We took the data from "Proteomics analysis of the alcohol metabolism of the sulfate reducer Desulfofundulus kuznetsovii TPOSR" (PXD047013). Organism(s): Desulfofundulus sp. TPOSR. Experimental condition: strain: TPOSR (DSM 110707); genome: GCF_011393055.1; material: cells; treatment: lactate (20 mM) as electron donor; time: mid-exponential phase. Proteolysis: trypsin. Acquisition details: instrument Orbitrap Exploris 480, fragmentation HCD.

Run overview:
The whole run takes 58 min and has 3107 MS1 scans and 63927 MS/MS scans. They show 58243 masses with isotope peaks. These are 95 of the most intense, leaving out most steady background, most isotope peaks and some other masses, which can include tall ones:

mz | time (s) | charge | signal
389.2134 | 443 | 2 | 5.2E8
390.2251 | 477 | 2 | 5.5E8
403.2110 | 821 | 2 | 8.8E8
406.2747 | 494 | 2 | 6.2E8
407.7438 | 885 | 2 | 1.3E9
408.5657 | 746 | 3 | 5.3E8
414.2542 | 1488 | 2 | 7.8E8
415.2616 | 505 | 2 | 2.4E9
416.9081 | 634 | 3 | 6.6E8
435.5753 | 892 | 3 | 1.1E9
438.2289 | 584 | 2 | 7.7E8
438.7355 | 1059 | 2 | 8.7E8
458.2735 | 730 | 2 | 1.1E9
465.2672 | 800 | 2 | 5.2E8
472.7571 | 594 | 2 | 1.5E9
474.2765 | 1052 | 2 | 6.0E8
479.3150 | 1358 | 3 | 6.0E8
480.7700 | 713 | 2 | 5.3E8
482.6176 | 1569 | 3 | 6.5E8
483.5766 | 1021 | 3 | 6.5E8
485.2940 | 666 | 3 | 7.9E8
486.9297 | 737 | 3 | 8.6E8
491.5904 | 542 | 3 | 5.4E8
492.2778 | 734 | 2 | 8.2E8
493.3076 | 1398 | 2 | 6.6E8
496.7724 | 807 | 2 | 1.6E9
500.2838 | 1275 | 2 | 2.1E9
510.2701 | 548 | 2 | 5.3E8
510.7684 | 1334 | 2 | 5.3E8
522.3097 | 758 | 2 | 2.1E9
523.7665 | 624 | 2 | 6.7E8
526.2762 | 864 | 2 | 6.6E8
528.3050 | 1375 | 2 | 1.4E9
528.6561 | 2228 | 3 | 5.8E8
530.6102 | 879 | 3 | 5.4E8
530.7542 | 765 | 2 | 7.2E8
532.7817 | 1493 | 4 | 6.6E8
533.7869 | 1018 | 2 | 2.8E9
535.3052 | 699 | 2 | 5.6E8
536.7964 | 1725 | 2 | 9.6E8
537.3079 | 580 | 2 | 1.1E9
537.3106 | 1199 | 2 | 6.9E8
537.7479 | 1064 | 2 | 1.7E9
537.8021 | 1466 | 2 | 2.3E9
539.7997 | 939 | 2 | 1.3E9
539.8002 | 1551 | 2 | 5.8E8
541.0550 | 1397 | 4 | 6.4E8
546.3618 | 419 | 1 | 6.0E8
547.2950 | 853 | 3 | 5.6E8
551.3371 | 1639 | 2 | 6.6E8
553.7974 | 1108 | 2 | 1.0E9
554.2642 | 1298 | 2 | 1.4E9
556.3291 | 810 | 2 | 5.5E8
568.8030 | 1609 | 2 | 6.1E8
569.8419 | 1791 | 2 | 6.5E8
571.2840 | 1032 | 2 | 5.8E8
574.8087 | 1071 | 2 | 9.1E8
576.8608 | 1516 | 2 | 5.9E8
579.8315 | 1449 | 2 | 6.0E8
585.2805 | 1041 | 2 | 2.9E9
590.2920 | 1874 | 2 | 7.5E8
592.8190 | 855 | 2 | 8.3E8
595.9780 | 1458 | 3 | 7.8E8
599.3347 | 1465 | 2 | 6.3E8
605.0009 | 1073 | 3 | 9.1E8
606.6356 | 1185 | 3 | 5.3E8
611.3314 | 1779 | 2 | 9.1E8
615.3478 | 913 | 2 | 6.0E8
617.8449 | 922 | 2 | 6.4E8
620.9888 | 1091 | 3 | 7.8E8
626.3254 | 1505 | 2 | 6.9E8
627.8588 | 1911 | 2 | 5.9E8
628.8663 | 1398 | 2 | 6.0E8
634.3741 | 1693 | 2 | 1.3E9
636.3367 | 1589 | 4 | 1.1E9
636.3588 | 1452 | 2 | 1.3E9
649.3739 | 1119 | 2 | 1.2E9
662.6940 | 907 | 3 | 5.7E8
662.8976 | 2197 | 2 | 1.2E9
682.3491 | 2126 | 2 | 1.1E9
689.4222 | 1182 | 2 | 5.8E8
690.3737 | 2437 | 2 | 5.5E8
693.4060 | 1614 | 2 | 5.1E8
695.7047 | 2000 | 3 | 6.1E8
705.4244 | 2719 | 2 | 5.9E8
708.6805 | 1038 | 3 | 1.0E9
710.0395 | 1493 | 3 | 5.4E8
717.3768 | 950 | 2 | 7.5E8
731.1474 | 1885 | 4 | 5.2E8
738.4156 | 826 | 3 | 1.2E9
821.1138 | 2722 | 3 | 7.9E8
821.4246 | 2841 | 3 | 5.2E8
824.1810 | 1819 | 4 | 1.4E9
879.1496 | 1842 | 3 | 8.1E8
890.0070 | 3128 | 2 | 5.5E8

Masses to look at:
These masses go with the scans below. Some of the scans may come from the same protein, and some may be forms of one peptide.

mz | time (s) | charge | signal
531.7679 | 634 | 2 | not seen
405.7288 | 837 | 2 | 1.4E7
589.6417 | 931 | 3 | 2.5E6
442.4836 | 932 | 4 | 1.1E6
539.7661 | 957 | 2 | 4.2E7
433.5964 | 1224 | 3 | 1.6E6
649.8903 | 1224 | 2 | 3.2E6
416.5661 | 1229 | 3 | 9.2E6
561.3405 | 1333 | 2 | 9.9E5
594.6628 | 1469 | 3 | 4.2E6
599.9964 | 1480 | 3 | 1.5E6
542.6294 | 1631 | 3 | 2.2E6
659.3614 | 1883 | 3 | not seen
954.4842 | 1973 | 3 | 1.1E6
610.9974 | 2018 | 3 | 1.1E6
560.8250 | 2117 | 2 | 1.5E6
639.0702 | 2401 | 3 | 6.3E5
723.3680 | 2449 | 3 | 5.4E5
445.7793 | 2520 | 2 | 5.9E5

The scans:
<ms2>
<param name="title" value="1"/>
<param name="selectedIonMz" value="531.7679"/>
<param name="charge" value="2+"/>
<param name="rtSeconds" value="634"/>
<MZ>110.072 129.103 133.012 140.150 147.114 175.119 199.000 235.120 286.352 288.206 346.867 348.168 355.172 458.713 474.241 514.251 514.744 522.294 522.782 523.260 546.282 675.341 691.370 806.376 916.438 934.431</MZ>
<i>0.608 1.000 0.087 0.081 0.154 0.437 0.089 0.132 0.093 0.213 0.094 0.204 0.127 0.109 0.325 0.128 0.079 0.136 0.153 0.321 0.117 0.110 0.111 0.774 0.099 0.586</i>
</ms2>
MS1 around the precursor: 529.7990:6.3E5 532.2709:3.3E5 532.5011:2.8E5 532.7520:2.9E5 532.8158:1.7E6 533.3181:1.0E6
Peak annotations: 175.119 -> y1; 288.206 -> y2; 546.282 -> y4; 675.341 -> y5; 806.376 -> y6; 934.431 -> y7; 458.713 -> y7-H2O++; 523.260 -> precursor-NH3++
Candidates:
- KQMEEELR - high, 99%

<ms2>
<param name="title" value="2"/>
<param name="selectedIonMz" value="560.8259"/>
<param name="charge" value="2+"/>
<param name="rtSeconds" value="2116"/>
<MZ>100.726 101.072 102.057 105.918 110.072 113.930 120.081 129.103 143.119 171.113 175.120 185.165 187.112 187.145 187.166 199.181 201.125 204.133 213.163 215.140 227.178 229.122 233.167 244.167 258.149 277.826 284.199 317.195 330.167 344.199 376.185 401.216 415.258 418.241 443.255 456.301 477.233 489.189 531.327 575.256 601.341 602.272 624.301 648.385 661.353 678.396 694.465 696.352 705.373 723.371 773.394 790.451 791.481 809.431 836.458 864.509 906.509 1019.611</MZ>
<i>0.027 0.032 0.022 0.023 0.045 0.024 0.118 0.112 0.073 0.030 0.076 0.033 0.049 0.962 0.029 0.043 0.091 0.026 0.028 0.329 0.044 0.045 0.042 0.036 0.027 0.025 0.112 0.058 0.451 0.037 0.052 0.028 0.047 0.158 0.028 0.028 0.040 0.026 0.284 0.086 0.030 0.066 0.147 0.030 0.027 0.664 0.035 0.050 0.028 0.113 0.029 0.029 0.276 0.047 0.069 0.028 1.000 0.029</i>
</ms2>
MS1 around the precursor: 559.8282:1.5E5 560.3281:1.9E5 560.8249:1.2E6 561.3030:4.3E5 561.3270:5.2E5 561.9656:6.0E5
Peak annotations: 175.120 -> y1; 317.195 -> y3; 418.241 -> y4; 531.327 -> y5; 678.396 -> y6; 791.481 -> y7; 906.509 -> y8; 215.140 -> b2; 330.167 -> b3; 443.255 -> b4; 401.216 -> y4-NH3; 187.145 -> a2; 415.258 -> a4; 376.185 -> internal DIF; 120.081 -> immonium F
Candidates:
- TLDIFLTAAR - high, 99%

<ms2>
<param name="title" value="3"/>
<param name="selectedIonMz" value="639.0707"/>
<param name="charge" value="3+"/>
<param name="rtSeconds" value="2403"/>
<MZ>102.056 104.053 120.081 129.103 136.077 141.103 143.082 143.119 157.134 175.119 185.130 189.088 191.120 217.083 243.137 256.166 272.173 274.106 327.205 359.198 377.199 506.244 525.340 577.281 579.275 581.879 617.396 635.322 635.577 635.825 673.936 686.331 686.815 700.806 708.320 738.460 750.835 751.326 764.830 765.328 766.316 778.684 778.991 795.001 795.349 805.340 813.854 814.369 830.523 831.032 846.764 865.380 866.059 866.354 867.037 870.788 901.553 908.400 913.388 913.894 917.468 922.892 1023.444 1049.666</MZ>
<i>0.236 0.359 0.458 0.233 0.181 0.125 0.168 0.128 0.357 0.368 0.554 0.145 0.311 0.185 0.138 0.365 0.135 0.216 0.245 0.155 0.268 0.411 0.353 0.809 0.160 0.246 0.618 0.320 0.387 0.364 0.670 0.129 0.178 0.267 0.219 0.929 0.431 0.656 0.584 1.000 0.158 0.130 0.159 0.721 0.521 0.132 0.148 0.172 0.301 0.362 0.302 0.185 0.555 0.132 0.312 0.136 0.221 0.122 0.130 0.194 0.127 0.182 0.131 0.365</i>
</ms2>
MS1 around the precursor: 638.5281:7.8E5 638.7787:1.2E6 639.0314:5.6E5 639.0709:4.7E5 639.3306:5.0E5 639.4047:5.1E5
Peak annotations: 175.119 -> y1; 272.173 -> y2; 1049.666 -> y9; 525.340 -> y9++; 581.879 -> y10++; 617.396 -> y11++; 673.936 -> y12++; 738.460 -> y13++; 795.001 -> y14++; 830.523 -> y15++; 901.553 -> y17++; 185.130 -> b2; 256.166 -> b3; 327.205 -> b4; 157.134 -> a2; 102.056 -> immonium E; 831.032 -> y15++ iso1
Candidates:
- IAAALELALPVVVINRPR - high, 99%

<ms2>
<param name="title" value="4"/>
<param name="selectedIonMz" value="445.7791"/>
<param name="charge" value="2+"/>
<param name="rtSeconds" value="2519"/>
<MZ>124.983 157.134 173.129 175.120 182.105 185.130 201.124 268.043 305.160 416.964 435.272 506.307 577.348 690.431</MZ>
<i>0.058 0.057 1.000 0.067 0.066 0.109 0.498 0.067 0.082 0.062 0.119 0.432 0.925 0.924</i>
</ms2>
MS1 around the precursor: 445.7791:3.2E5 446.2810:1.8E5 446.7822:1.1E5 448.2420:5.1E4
Peak annotations: 175.120 -> y1; 435.272 -> y3; 506.307 -> y4; 577.348 -> y5; 690.431 -> y6; 201.124 -> b2; 305.160 -> y2-NH3; 173.129 -> a2; 157.134 -> internal LA-CO; 185.130 -> internal LA
Candidates:
- SLLAALFR - high, 99%

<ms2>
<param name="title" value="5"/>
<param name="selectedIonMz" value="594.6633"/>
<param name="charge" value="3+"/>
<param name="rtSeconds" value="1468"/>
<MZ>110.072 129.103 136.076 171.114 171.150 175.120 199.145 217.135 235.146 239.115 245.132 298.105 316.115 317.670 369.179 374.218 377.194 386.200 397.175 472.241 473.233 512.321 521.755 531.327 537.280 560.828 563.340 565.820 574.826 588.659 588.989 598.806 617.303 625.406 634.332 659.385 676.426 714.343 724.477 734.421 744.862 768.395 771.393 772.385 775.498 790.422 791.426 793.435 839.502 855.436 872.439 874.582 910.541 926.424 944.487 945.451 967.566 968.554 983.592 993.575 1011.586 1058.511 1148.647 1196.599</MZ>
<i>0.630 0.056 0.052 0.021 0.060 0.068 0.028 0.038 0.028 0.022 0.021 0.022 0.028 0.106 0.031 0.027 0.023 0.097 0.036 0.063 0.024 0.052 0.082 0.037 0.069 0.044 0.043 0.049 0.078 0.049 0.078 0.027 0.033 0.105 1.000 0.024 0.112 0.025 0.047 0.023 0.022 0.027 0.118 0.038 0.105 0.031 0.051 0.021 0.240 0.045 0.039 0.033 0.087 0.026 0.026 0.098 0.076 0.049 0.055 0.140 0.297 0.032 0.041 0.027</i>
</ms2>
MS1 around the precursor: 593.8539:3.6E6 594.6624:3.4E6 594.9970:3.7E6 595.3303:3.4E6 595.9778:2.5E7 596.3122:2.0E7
Peak annotations: 175.120 -> y1; 374.218 -> y3; 537.280 -> y4; 634.332 -> y5; 317.670 -> y5++; 771.393 -> y6; 386.200 -> y6++; 872.439 -> y7; 472.241 -> y8++; 1058.511 -> y9; 512.321 -> b4; 625.406 -> b5; 724.477 -> b6; 839.502 -> b7; 910.541 -> b8; 1011.586 -> b9; 1148.647 -> b10; 574.826 -> b10++; 617.303 -> y5-NH3; 993.575 -> b9-H2O; 565.820 -> b10-H2O++; 983.592 -> a9; 588.659 -> precursor-H2O+++; 588.989 -> precursor-NH3+++; 239.115 -> internal TH; 110.072 -> immonium H; 136.076 -> immonium Y
Candidates:
- RIELLVDATHPYAQR - high, 99%

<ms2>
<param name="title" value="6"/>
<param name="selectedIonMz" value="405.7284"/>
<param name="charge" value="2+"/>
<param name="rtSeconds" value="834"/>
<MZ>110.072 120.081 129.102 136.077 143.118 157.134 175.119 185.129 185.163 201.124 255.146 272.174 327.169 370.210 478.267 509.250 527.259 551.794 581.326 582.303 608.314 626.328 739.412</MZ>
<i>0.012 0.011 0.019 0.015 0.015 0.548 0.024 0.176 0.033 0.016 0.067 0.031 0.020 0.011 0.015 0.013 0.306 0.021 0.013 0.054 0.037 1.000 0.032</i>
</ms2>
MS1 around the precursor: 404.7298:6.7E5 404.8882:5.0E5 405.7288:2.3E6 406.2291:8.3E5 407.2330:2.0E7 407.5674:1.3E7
Peak annotations: 626.328 -> y6; 739.412 -> y7; 370.210 -> y7++; 185.129 -> b2; 129.102 -> y1-H2O; 608.314 -> y6-H2O; 157.134 -> a2; 110.072 -> immonium H
Candidates:
- ALGHEVGK - very low, 25%

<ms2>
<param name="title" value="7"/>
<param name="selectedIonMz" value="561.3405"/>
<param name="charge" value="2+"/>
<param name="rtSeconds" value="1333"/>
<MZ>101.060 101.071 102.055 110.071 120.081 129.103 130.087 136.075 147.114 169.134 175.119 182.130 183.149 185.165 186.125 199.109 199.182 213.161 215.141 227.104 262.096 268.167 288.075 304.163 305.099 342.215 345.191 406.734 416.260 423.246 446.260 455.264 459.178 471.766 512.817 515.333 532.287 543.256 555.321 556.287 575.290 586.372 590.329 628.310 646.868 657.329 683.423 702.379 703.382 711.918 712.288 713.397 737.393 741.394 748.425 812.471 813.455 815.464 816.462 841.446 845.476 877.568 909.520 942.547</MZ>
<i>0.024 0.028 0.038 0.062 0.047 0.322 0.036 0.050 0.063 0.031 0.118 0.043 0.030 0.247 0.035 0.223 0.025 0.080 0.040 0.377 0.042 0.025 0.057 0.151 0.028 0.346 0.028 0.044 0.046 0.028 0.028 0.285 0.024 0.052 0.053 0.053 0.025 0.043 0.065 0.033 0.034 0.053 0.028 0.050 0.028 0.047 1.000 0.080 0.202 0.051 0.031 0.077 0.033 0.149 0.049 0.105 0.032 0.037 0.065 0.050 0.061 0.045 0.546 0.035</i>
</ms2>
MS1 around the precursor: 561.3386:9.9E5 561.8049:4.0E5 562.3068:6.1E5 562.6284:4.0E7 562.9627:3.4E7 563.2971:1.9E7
Peak annotations: 175.119 -> y1; 416.260 -> y3; 515.333 -> y4; 586.372 -> y5; 683.423 -> y6; 342.215 -> y6++; 812.471 -> y7; 406.734 -> y7++; 909.520 -> y8; 455.264 -> y8++; 213.161 -> b2; 446.260 -> y8-H2O++; 185.165 -> a2; 199.109 -> internal PE-CO; 227.104 -> internal PE; 268.167 -> internal PAV; 101.071 -> immonium Q; 102.055 -> immonium E
Candidates:
- VLPEPAVIQR - high, 99%

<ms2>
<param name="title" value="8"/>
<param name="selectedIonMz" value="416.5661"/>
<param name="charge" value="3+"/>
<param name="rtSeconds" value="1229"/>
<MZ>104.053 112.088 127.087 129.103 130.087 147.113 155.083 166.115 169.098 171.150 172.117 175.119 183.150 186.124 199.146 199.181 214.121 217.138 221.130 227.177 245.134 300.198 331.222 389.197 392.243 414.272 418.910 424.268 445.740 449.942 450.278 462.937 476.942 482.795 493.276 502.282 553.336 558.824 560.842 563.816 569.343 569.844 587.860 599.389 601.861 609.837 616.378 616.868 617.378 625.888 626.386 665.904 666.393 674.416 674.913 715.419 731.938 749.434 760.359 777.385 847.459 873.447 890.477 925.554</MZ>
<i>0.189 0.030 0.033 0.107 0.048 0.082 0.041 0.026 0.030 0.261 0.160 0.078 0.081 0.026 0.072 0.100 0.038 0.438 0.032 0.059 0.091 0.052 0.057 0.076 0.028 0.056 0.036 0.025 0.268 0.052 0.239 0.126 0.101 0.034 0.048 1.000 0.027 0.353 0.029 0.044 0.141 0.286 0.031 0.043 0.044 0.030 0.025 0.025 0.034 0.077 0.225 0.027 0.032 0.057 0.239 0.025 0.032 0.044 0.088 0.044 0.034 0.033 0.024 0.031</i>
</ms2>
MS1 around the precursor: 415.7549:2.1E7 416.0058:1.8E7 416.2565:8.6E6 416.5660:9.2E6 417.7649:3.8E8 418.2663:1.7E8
Peak annotations: 175.119 -> y1; 331.222 -> y2; 166.115 -> y2++; 777.385 -> y6; 389.197 -> y6++; 890.477 -> y7; 445.740 -> y7++; 502.282 -> y8++; 558.824 -> y9++; 245.134 -> b2; 760.359 -> y6-NH3; 873.447 -> y7-NH3; 493.276 -> y8-H2O++; 217.138 -> a2; 199.181 -> internal IL-CO; 227.177 -> internal IL; 104.053 -> immonium M; 112.088 -> immonium R-NH3
Candidates:
- MILLSETERR - high, 99%

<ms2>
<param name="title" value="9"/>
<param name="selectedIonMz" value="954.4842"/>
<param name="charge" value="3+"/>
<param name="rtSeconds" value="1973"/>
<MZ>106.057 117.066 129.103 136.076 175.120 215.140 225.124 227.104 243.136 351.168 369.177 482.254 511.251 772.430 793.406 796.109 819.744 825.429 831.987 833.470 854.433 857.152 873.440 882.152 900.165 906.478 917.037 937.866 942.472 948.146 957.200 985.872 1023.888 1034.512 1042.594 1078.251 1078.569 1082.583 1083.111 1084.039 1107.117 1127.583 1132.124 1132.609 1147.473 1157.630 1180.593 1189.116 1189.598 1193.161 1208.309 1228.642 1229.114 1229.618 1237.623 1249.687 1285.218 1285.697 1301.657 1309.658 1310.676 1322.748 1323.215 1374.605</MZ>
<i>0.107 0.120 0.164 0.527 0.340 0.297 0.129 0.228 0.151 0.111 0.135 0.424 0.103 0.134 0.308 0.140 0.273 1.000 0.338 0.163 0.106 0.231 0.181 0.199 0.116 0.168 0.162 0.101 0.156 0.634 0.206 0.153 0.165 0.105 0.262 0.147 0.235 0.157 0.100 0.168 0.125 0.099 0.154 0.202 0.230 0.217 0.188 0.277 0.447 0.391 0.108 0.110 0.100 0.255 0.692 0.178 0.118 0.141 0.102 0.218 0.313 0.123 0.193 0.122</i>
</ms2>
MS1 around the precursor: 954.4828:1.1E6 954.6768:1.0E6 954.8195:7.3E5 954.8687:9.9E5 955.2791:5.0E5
Peak annotations: 175.120 -> y1; 482.254 -> y7++; 1084.039 -> y17++; 1189.116 -> y19++; 1237.623 -> y20++; 854.433 -> y21+++; 1309.658 -> y22++; 873.440 -> y22+++; 243.136 -> b2; 1180.593 -> y19-NH3++; 1228.642 -> y20-H2O++; 1229.114 -> y20-NH3++; 225.124 -> b2-H2O; 369.177 -> b4-H2O; 215.140 -> a2; 948.146 -> precursor-H2O+++; 136.076 -> immonium Y; 1229.618 -> y20-NH3++ iso1
Candidates:
- ELGSPPLGNLYLERNEDFLENERR as its M+1 isotope - fairly high, 90%

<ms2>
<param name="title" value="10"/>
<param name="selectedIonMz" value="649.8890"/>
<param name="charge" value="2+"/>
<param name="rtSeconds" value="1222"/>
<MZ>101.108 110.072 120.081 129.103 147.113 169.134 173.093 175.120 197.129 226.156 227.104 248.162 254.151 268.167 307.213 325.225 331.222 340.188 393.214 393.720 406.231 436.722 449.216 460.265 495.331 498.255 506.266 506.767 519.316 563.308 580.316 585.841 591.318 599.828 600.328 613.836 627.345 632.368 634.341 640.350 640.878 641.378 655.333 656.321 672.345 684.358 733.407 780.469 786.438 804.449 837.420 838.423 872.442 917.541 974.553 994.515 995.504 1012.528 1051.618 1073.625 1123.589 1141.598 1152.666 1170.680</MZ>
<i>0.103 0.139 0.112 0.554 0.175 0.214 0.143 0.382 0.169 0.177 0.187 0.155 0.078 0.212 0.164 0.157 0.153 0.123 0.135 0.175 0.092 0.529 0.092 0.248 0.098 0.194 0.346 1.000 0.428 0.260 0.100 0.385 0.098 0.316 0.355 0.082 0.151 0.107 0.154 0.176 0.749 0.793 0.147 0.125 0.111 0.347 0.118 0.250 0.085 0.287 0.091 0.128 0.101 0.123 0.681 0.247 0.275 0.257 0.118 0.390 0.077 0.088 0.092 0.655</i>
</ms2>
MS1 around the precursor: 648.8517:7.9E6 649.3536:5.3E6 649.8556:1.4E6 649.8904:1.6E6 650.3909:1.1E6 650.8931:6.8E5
Peak annotations: 147.113 -> y1; 248.162 -> y2; 406.231 -> y4; 519.316 -> y5; 634.341 -> y6; 733.407 -> y7; 804.449 -> y8; 917.541 -> y9; 974.553 -> y10; 1073.625 -> y11; 1170.680 -> y12; 585.841 -> y12++; 226.156 -> b2; 325.225 -> b3; 495.331 -> b5; 780.469 -> b8; 1051.618 -> b11; 1152.666 -> b12; 129.103 -> y1-H2O; 786.438 -> y8-H2O; 393.720 -> y8-H2O++; 307.213 -> b3-H2O; 101.108 -> a1; 641.378 -> precursor-NH3++; 169.134 -> internal PV-CO; 197.129 -> internal PV; 254.151 -> internal PVG
Candidates:
- KPVGLAVDLGTTK - high, 99%

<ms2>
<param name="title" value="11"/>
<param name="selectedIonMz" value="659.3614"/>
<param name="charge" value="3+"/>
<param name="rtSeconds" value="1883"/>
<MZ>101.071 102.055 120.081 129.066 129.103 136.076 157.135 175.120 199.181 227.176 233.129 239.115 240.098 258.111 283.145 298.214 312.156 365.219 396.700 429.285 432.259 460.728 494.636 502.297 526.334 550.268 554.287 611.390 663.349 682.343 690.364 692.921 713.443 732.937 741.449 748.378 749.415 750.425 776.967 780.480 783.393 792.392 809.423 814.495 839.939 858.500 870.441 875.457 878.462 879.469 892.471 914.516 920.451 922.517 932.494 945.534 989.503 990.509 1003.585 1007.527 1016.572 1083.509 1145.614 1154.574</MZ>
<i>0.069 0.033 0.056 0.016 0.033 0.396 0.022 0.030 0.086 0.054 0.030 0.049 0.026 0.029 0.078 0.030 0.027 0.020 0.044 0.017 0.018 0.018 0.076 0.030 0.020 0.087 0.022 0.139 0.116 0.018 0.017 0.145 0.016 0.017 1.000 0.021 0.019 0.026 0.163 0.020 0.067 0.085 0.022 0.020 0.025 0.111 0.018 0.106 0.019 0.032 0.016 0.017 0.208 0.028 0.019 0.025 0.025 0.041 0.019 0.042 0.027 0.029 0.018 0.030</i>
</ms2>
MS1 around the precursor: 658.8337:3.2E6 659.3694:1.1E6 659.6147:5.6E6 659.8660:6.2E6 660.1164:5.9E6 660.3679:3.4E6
Peak annotations: 429.285 -> y4; 713.443 -> y7; 814.495 -> y8; 945.534 -> y9; 1016.572 -> y10; 1145.614 -> y11; 690.364 -> y13++; 783.393 -> y15++; 839.939 -> y16++; 875.457 -> y17++; 227.176 -> b2; 298.214 -> b3; 129.103 -> y1-H2O; 199.181 -> a2; 258.111 -> internal AN(deam)A; 102.055 -> immonium E; 136.076 -> immonium Y
Candidates:
- ILAIAN(deam)AYEAMTAGRPGKK - fairly high, 95%

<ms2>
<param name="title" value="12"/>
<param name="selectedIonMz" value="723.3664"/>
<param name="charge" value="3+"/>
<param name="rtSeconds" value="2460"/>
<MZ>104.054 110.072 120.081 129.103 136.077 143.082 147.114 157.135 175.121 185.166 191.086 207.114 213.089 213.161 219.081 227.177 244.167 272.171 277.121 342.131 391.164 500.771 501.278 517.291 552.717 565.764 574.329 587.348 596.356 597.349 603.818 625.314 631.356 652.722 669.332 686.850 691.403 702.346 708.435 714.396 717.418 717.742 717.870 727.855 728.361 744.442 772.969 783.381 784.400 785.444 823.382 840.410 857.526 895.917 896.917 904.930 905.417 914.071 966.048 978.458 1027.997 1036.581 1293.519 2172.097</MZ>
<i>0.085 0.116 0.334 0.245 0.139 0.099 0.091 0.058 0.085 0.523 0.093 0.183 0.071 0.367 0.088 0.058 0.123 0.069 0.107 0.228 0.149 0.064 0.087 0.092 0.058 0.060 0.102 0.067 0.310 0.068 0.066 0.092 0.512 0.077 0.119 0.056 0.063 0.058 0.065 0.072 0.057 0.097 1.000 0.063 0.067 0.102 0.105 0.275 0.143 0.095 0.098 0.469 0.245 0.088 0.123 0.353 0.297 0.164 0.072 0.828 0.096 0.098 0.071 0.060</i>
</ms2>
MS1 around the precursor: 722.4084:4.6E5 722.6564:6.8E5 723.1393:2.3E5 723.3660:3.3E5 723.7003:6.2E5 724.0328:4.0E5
Peak annotations: 175.121 -> y1; 517.291 -> y4; 603.818 -> y11++; 669.332 -> y12++; 717.870 -> y13++; 783.381 -> y14++; 840.410 -> y15++; 904.930 -> y16++; 978.458 -> y17++; 1027.997 -> y18++; 213.161 -> b2; 895.917 -> y16-H2O++; 185.166 -> a2; 277.121 -> internal FE; 391.164 -> internal FEN; 104.054 -> immonium M; 120.081 -> immonium F
Candidates:
- LVFENMPMVGALSFDREGR - fairly high, 90%

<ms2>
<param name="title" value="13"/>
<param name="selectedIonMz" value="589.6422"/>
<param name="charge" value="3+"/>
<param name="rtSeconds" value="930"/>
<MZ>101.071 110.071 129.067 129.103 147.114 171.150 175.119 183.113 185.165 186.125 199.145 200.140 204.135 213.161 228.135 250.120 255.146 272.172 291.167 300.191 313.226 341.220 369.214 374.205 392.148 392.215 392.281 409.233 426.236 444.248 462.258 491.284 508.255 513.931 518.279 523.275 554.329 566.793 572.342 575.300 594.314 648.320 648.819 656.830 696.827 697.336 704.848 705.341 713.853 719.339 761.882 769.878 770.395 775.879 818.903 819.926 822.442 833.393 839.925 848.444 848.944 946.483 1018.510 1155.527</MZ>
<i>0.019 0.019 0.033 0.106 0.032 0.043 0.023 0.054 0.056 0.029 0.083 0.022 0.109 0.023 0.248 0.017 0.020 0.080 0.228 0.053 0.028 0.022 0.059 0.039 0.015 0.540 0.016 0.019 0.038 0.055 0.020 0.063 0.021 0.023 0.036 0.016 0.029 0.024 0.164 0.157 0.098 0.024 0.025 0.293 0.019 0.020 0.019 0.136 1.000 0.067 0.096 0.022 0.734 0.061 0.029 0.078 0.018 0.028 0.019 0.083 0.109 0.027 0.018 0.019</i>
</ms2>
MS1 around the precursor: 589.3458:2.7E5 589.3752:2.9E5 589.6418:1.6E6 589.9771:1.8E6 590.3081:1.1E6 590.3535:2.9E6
Peak annotations: 175.119 -> y1; 272.172 -> y2; 409.233 -> y3; 523.275 -> y4; 594.314 -> y5; 518.279 -> y9++; 575.300 -> y10++; 656.830 -> y11++; 713.853 -> y12++; 770.395 -> y13++; 513.931 -> y13+++; 819.926 -> y14++; 848.444 -> y15++; 129.067 -> b2; 228.135 -> b3; 341.220 -> b4; 255.146 -> y2-NH3; 1018.510 -> y9-NH3; 566.793 -> y10-NH3++; 648.320 -> y11-NH3++; 704.848 -> y12-H2O++; 705.341 -> y12-NH3++; 761.882 -> y13-NH3++; 839.925 -> y15-NH3++; 101.071 -> a2; 200.140 -> a3; 313.226 -> a4; 185.165 -> internal VI-CO; 213.161 -> internal VI; 110.071 -> immonium H; 648.819 -> y11-NH3++ iso1; 848.944 -> y15++ iso1
Candidates:
- AGVINYNGRLDANHPR - high, 99%

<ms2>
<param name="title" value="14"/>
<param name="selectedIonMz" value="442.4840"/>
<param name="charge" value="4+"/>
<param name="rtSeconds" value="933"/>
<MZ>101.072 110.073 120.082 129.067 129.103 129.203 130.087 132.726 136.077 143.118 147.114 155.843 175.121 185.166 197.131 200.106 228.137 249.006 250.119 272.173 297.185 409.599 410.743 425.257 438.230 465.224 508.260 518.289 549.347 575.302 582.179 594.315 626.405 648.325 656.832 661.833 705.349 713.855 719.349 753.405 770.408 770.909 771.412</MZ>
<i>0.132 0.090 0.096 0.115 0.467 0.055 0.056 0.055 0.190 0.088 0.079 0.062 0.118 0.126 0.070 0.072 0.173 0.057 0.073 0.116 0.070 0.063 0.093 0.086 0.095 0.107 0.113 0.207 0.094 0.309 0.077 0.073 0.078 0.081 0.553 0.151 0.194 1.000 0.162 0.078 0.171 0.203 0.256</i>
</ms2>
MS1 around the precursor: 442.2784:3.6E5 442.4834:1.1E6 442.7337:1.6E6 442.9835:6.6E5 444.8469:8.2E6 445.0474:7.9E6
The same neutral mass as scan 13, in a different charge state and at about the same time. Recurring here: that scan's b3, y1, y2, y5, y10++, y11++, y12++ and y13++.
Peak annotations: 175.121 -> y1; 272.173 -> y2; 594.315 -> y5; 575.302 -> y10++; 656.832 -> y11++; 438.230 -> y11+++; 713.855 -> y12++; 770.408 -> y13++; 129.067 -> b2; 228.137 -> b3; 648.325 -> y11-NH3++; 705.349 -> y12-NH3++; 101.072 -> a2; 110.073 -> immonium H; 136.077 -> immonium Y; 770.909 -> y13++ iso1; 771.412 -> y13++ iso2
Candidates:
- AGVINYNGRLDANHPR - high, 99%

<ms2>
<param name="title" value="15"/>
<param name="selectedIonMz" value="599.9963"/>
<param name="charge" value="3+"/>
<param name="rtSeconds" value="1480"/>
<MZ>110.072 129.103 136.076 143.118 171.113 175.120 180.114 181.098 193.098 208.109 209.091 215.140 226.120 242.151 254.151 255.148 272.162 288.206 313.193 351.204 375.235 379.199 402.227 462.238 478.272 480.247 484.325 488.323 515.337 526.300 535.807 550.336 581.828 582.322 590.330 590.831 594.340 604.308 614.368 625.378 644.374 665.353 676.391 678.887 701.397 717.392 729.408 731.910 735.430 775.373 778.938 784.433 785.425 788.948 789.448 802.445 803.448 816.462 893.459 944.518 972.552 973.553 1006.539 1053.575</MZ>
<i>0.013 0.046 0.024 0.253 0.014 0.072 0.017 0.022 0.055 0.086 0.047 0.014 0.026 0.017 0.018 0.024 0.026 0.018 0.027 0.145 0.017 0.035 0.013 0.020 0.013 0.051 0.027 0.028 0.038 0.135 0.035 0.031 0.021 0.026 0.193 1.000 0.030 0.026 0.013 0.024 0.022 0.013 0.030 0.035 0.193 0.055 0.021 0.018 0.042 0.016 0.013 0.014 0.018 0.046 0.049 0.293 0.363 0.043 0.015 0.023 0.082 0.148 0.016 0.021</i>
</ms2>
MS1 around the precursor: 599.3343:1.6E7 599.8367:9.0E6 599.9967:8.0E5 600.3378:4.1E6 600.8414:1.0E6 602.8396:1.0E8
Peak annotations: 175.120 -> y1; 375.235 -> y3; 488.323 -> y4; 625.378 -> y5; 313.193 -> y5++; 1053.575 -> y9; 676.391 -> y12++; 788.948 -> y14++; 526.300 -> y14+++; 731.910 -> y13-NH3++; 193.098 -> a2; 110.072 -> immonium H; 136.076 -> immonium Y; 789.448 -> y14++ iso1
Candidates:
- GYPQGLKGEEIHLLSR as its M+1 isotope - fairly high, 90%

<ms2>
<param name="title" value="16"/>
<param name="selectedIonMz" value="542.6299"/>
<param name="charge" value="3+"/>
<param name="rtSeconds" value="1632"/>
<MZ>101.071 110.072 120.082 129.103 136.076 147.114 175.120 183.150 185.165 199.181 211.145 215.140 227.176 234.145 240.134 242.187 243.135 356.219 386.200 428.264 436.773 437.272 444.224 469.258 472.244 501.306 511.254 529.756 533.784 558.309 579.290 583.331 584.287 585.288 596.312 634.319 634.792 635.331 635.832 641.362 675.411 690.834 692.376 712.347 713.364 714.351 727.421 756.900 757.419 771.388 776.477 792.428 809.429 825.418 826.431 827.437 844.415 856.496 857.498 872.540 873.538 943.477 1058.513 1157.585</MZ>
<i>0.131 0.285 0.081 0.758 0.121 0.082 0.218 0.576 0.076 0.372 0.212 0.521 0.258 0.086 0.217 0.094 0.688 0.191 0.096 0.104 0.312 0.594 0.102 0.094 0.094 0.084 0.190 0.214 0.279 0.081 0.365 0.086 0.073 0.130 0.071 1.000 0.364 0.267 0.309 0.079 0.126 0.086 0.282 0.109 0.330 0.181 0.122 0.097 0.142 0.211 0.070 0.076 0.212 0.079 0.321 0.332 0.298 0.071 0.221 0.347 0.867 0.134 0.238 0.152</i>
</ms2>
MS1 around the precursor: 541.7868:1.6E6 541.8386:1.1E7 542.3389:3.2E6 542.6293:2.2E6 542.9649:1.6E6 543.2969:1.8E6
Relative to scan 5, this peptide measures about 156.10 Da lighter. Recurring here: scan 5's y1, y6, y6++, y8++ and y9. Shifted by that mass: scan 5's b4 to 356.219 (b3 here).
Peak annotations: 175.120 -> y1; 771.388 -> y6; 386.200 -> y6++; 943.477 -> y8; 472.244 -> y8++; 1058.513 -> y9; 529.756 -> y9++; 1157.585 -> y10; 579.290 -> y10++; 635.832 -> y11++; 692.376 -> y12++; 756.900 -> y13++; 243.135 -> b2; 356.219 -> b3; 215.140 -> a2; 101.071 -> immonium Q; 110.072 -> immonium H; 136.076 -> immonium Y
Candidates:
- IELLVDATHPYAQR - high, 99%

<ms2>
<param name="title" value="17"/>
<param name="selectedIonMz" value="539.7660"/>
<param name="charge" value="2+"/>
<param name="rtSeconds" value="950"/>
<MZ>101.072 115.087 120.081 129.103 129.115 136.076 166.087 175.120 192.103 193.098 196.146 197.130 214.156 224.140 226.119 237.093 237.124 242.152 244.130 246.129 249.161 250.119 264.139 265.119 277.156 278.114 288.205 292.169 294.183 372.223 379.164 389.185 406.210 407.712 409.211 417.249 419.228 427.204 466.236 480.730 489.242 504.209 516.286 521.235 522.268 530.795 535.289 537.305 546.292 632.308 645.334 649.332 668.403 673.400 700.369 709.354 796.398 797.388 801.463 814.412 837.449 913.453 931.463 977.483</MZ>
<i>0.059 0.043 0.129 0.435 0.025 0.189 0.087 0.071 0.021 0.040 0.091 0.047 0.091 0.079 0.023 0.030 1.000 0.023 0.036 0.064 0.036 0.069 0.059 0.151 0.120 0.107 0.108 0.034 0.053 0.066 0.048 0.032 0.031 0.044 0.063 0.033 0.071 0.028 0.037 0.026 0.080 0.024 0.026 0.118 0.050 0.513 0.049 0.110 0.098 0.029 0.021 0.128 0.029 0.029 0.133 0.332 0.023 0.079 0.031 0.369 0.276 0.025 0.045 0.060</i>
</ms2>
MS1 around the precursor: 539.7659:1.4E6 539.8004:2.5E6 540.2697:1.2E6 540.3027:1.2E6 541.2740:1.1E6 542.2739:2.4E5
Compared with scan 1, the neutral mass is about 16.00 Da heavier. Recurring here: scan 1's y1, y2 and y4.
Peak annotations: 175.120 -> y1; 288.205 -> y2; 417.249 -> y3; 546.292 -> y4; 101.072 -> immonium Q; 129.115 -> immonium R
Candidates:
- KQM(ox)EEELR - fairly high, 90%

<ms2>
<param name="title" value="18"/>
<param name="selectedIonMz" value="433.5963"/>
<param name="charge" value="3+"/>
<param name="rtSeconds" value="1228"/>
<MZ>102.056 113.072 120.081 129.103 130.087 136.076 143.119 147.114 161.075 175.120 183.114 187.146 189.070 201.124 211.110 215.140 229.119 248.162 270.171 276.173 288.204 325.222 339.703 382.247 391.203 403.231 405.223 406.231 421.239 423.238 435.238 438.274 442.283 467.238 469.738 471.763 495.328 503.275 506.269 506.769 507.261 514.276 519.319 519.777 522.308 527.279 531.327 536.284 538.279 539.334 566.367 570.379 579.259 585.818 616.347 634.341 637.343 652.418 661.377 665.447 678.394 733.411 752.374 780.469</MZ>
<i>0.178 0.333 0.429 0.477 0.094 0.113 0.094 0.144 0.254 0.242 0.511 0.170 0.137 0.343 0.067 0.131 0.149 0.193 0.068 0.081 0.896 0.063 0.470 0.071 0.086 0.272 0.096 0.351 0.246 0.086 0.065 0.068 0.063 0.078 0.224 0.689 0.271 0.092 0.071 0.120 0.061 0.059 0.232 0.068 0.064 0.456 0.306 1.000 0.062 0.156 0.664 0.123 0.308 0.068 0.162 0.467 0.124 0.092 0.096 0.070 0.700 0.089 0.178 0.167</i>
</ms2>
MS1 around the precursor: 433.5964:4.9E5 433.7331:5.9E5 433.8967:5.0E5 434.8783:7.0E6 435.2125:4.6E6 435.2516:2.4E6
The same neutral mass as scan 10, in a different charge state and at about the same time. Shared peaks include scan 10's b5, b8, y1, y2, y4, y5, y6 and y7.
Peak annotations: 147.114 -> y1; 248.162 -> y2; 406.231 -> y4; 519.319 -> y5; 634.341 -> y6; 733.411 -> y7; 325.222 -> b3; 382.247 -> b4; 495.328 -> b5; 566.367 -> b6; 665.447 -> b7; 780.469 -> b8; 129.103 -> y1-H2O; 130.087 -> y1-NH3; 183.114 -> b4-NH3++; 438.274 -> b9-H2O++
Candidates:
- KPVGLAVDLGTTK - high, 99%

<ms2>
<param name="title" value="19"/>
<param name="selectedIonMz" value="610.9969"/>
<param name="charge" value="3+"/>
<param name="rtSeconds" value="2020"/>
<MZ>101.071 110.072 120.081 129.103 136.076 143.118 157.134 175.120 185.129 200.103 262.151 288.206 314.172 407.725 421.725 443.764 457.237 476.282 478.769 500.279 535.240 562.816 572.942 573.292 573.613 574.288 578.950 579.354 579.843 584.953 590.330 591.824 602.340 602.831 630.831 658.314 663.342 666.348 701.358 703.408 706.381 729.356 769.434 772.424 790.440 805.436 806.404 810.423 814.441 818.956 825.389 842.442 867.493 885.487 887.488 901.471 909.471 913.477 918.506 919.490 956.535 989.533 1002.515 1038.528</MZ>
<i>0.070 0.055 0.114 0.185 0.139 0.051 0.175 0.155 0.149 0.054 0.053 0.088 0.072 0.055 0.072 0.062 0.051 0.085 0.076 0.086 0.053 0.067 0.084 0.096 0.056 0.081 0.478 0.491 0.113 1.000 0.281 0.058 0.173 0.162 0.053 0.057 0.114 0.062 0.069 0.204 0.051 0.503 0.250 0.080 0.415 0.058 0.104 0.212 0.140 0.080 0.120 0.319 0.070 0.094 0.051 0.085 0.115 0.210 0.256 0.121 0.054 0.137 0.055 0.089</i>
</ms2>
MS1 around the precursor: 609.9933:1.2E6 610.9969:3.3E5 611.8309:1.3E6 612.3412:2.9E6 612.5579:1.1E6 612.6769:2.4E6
Peak annotations: 175.120 -> y1; 262.151 -> y2; 476.282 -> y4; 590.330 -> y5; 703.408 -> y6; 790.440 -> y7; 918.506 -> y8; 989.533 -> y9; 658.314 -> b6; 729.356 -> b7; 842.442 -> b8; 421.725 -> b8++; 913.477 -> b9; 457.237 -> b9++; 573.292 -> y5-NH3; 772.424 -> y7-H2O; 901.471 -> y8-NH3; 701.358 -> a7; 814.441 -> a8; 885.487 -> a9; 101.071 -> immonium Q
Candidates:
- SRDEIGALAQSLNTLSR - high, 99%

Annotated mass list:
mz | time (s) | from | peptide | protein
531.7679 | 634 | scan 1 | KQMEEELR | PAS domain S-box-containing protein/diguanylate cyclase (GGDEF) domain-containing protein (A0A1M6LQD4)
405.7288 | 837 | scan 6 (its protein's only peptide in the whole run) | ALGHEVGK (only a guess) | pgk, if the peptide is right (rests on one peptide)
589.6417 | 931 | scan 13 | AGVINYNGRLDANHPR | Uncharacterized 2Fe-2 and 4Fe-4S clusters-containing protein, contains DUF4445 domain (A0A1M6MDG4)
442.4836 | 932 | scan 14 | AGVINYNGRLDANHPR | Uncharacterized 2Fe-2 and 4Fe-4S clusters-containing protein, contains DUF4445 domain (A0A1M6MDG4)
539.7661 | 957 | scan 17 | KQM(ox)EEELR | PAS domain S-box-containing protein/diguanylate cyclase (GGDEF) domain-containing protein (A0A1M6LQD4)
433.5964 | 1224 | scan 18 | KPVGLAVDLGTTK | Uncharacterized 2Fe-2 and 4Fe-4S clusters-containing protein, contains DUF4445 domain (A0A1M6MDG4)
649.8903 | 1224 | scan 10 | KPVGLAVDLGTTK | Uncharacterized 2Fe-2 and 4Fe-4S clusters-containing protein, contains DUF4445 domain (A0A1M6MDG4)
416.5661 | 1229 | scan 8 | MILLSETERR | Uncharacterized 2Fe-2 and 4Fe-4S clusters-containing protein, contains DUF4445 domain (A0A1M6MDG4)
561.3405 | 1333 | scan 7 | VLPEPAVIQR | Cobalt-precorrin 6A reductase (A0A1M6DKD1)
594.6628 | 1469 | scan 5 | RIELLVDATHPYAQR | Cobalt-precorrin 6A reductase (A0A1M6DKD1)
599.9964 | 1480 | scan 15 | GYPQGLKGEEIHLLSR as its M+1 isotope | PAS domain S-box-containing protein/diguanylate cyclase (GGDEF) domain-containing protein (A0A1M6LQD4)
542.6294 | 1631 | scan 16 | IELLVDATHPYAQR | Cobalt-precorrin 6A reductase (A0A1M6DKD1)
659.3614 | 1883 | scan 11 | ILAIAN(deam)AYEAMTAGRPGKK | PAS domain S-box-containing protein/diguanylate cyclase (GGDEF) domain-containing protein (A0A1M6LQD4)
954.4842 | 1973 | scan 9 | ELGSPPLGNLYLERNEDFLENERR as its M+1 isotope | PAS domain S-box-containing protein/diguanylate cyclase (GGDEF) domain-containing protein (A0A1M6LQD4)
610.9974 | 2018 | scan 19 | SRDEIGALAQSLNTLSR | histidine kinase (A0A1M6CJY3)
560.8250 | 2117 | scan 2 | TLDIFLTAAR | Cobalt-precorrin 6A reductase (A0A1M6DKD1)
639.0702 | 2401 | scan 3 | IAAALELALPVVVINRPR | Cobalt-precorrin 6A reductase (A0A1M6DKD1)
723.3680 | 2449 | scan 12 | LVFENMPMVGALSFDREGR | PAS domain S-box-containing protein/diguanylate cyclase (GGDEF) domain-containing protein (A0A1M6LQD4)
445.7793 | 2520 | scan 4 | SLLAALFR | PAS domain S-box-containing protein/diguanylate cyclase (GGDEF) domain-containing protein (A0A1M6LQD4)

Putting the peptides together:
- Scans 1, 4, 9, 11, 12, 15 and 17: 6 peptides of PAS domain S-box-containing protein/diguanylate cyclase (GGDEF) domain-containing protein (SAMN02745219_03215, A0A1M6LQD4, Desulfofundulus thermosubterraneus). These scans cover residues 86-109, 140-158, 249-256, 418-425 and 526-560 of its 604 residues.
- Scans 2, 3, 5, 7 and 16: 5 peptides of Cobalt-precorrin 6A reductase (SAMN02745219_00949, A0A1M6DKD1, Desulfofundulus thermosubterraneus). These scans cover residues 63-77, 137-146, 156-165 and 215-232 of its 257 residues.
- Scans 8, 10, 13, 14 and 18: 3 peptides of Uncharacterized 2Fe-2 and 4Fe-4S clusters-containing protein, contains DUF4445 domain (SAMN02745219_03404, A0A1M6MDG4, Desulfofundulus thermosubterraneus). These scans cover residues 194-206, 448-463 and 569-578 of its 610 residues.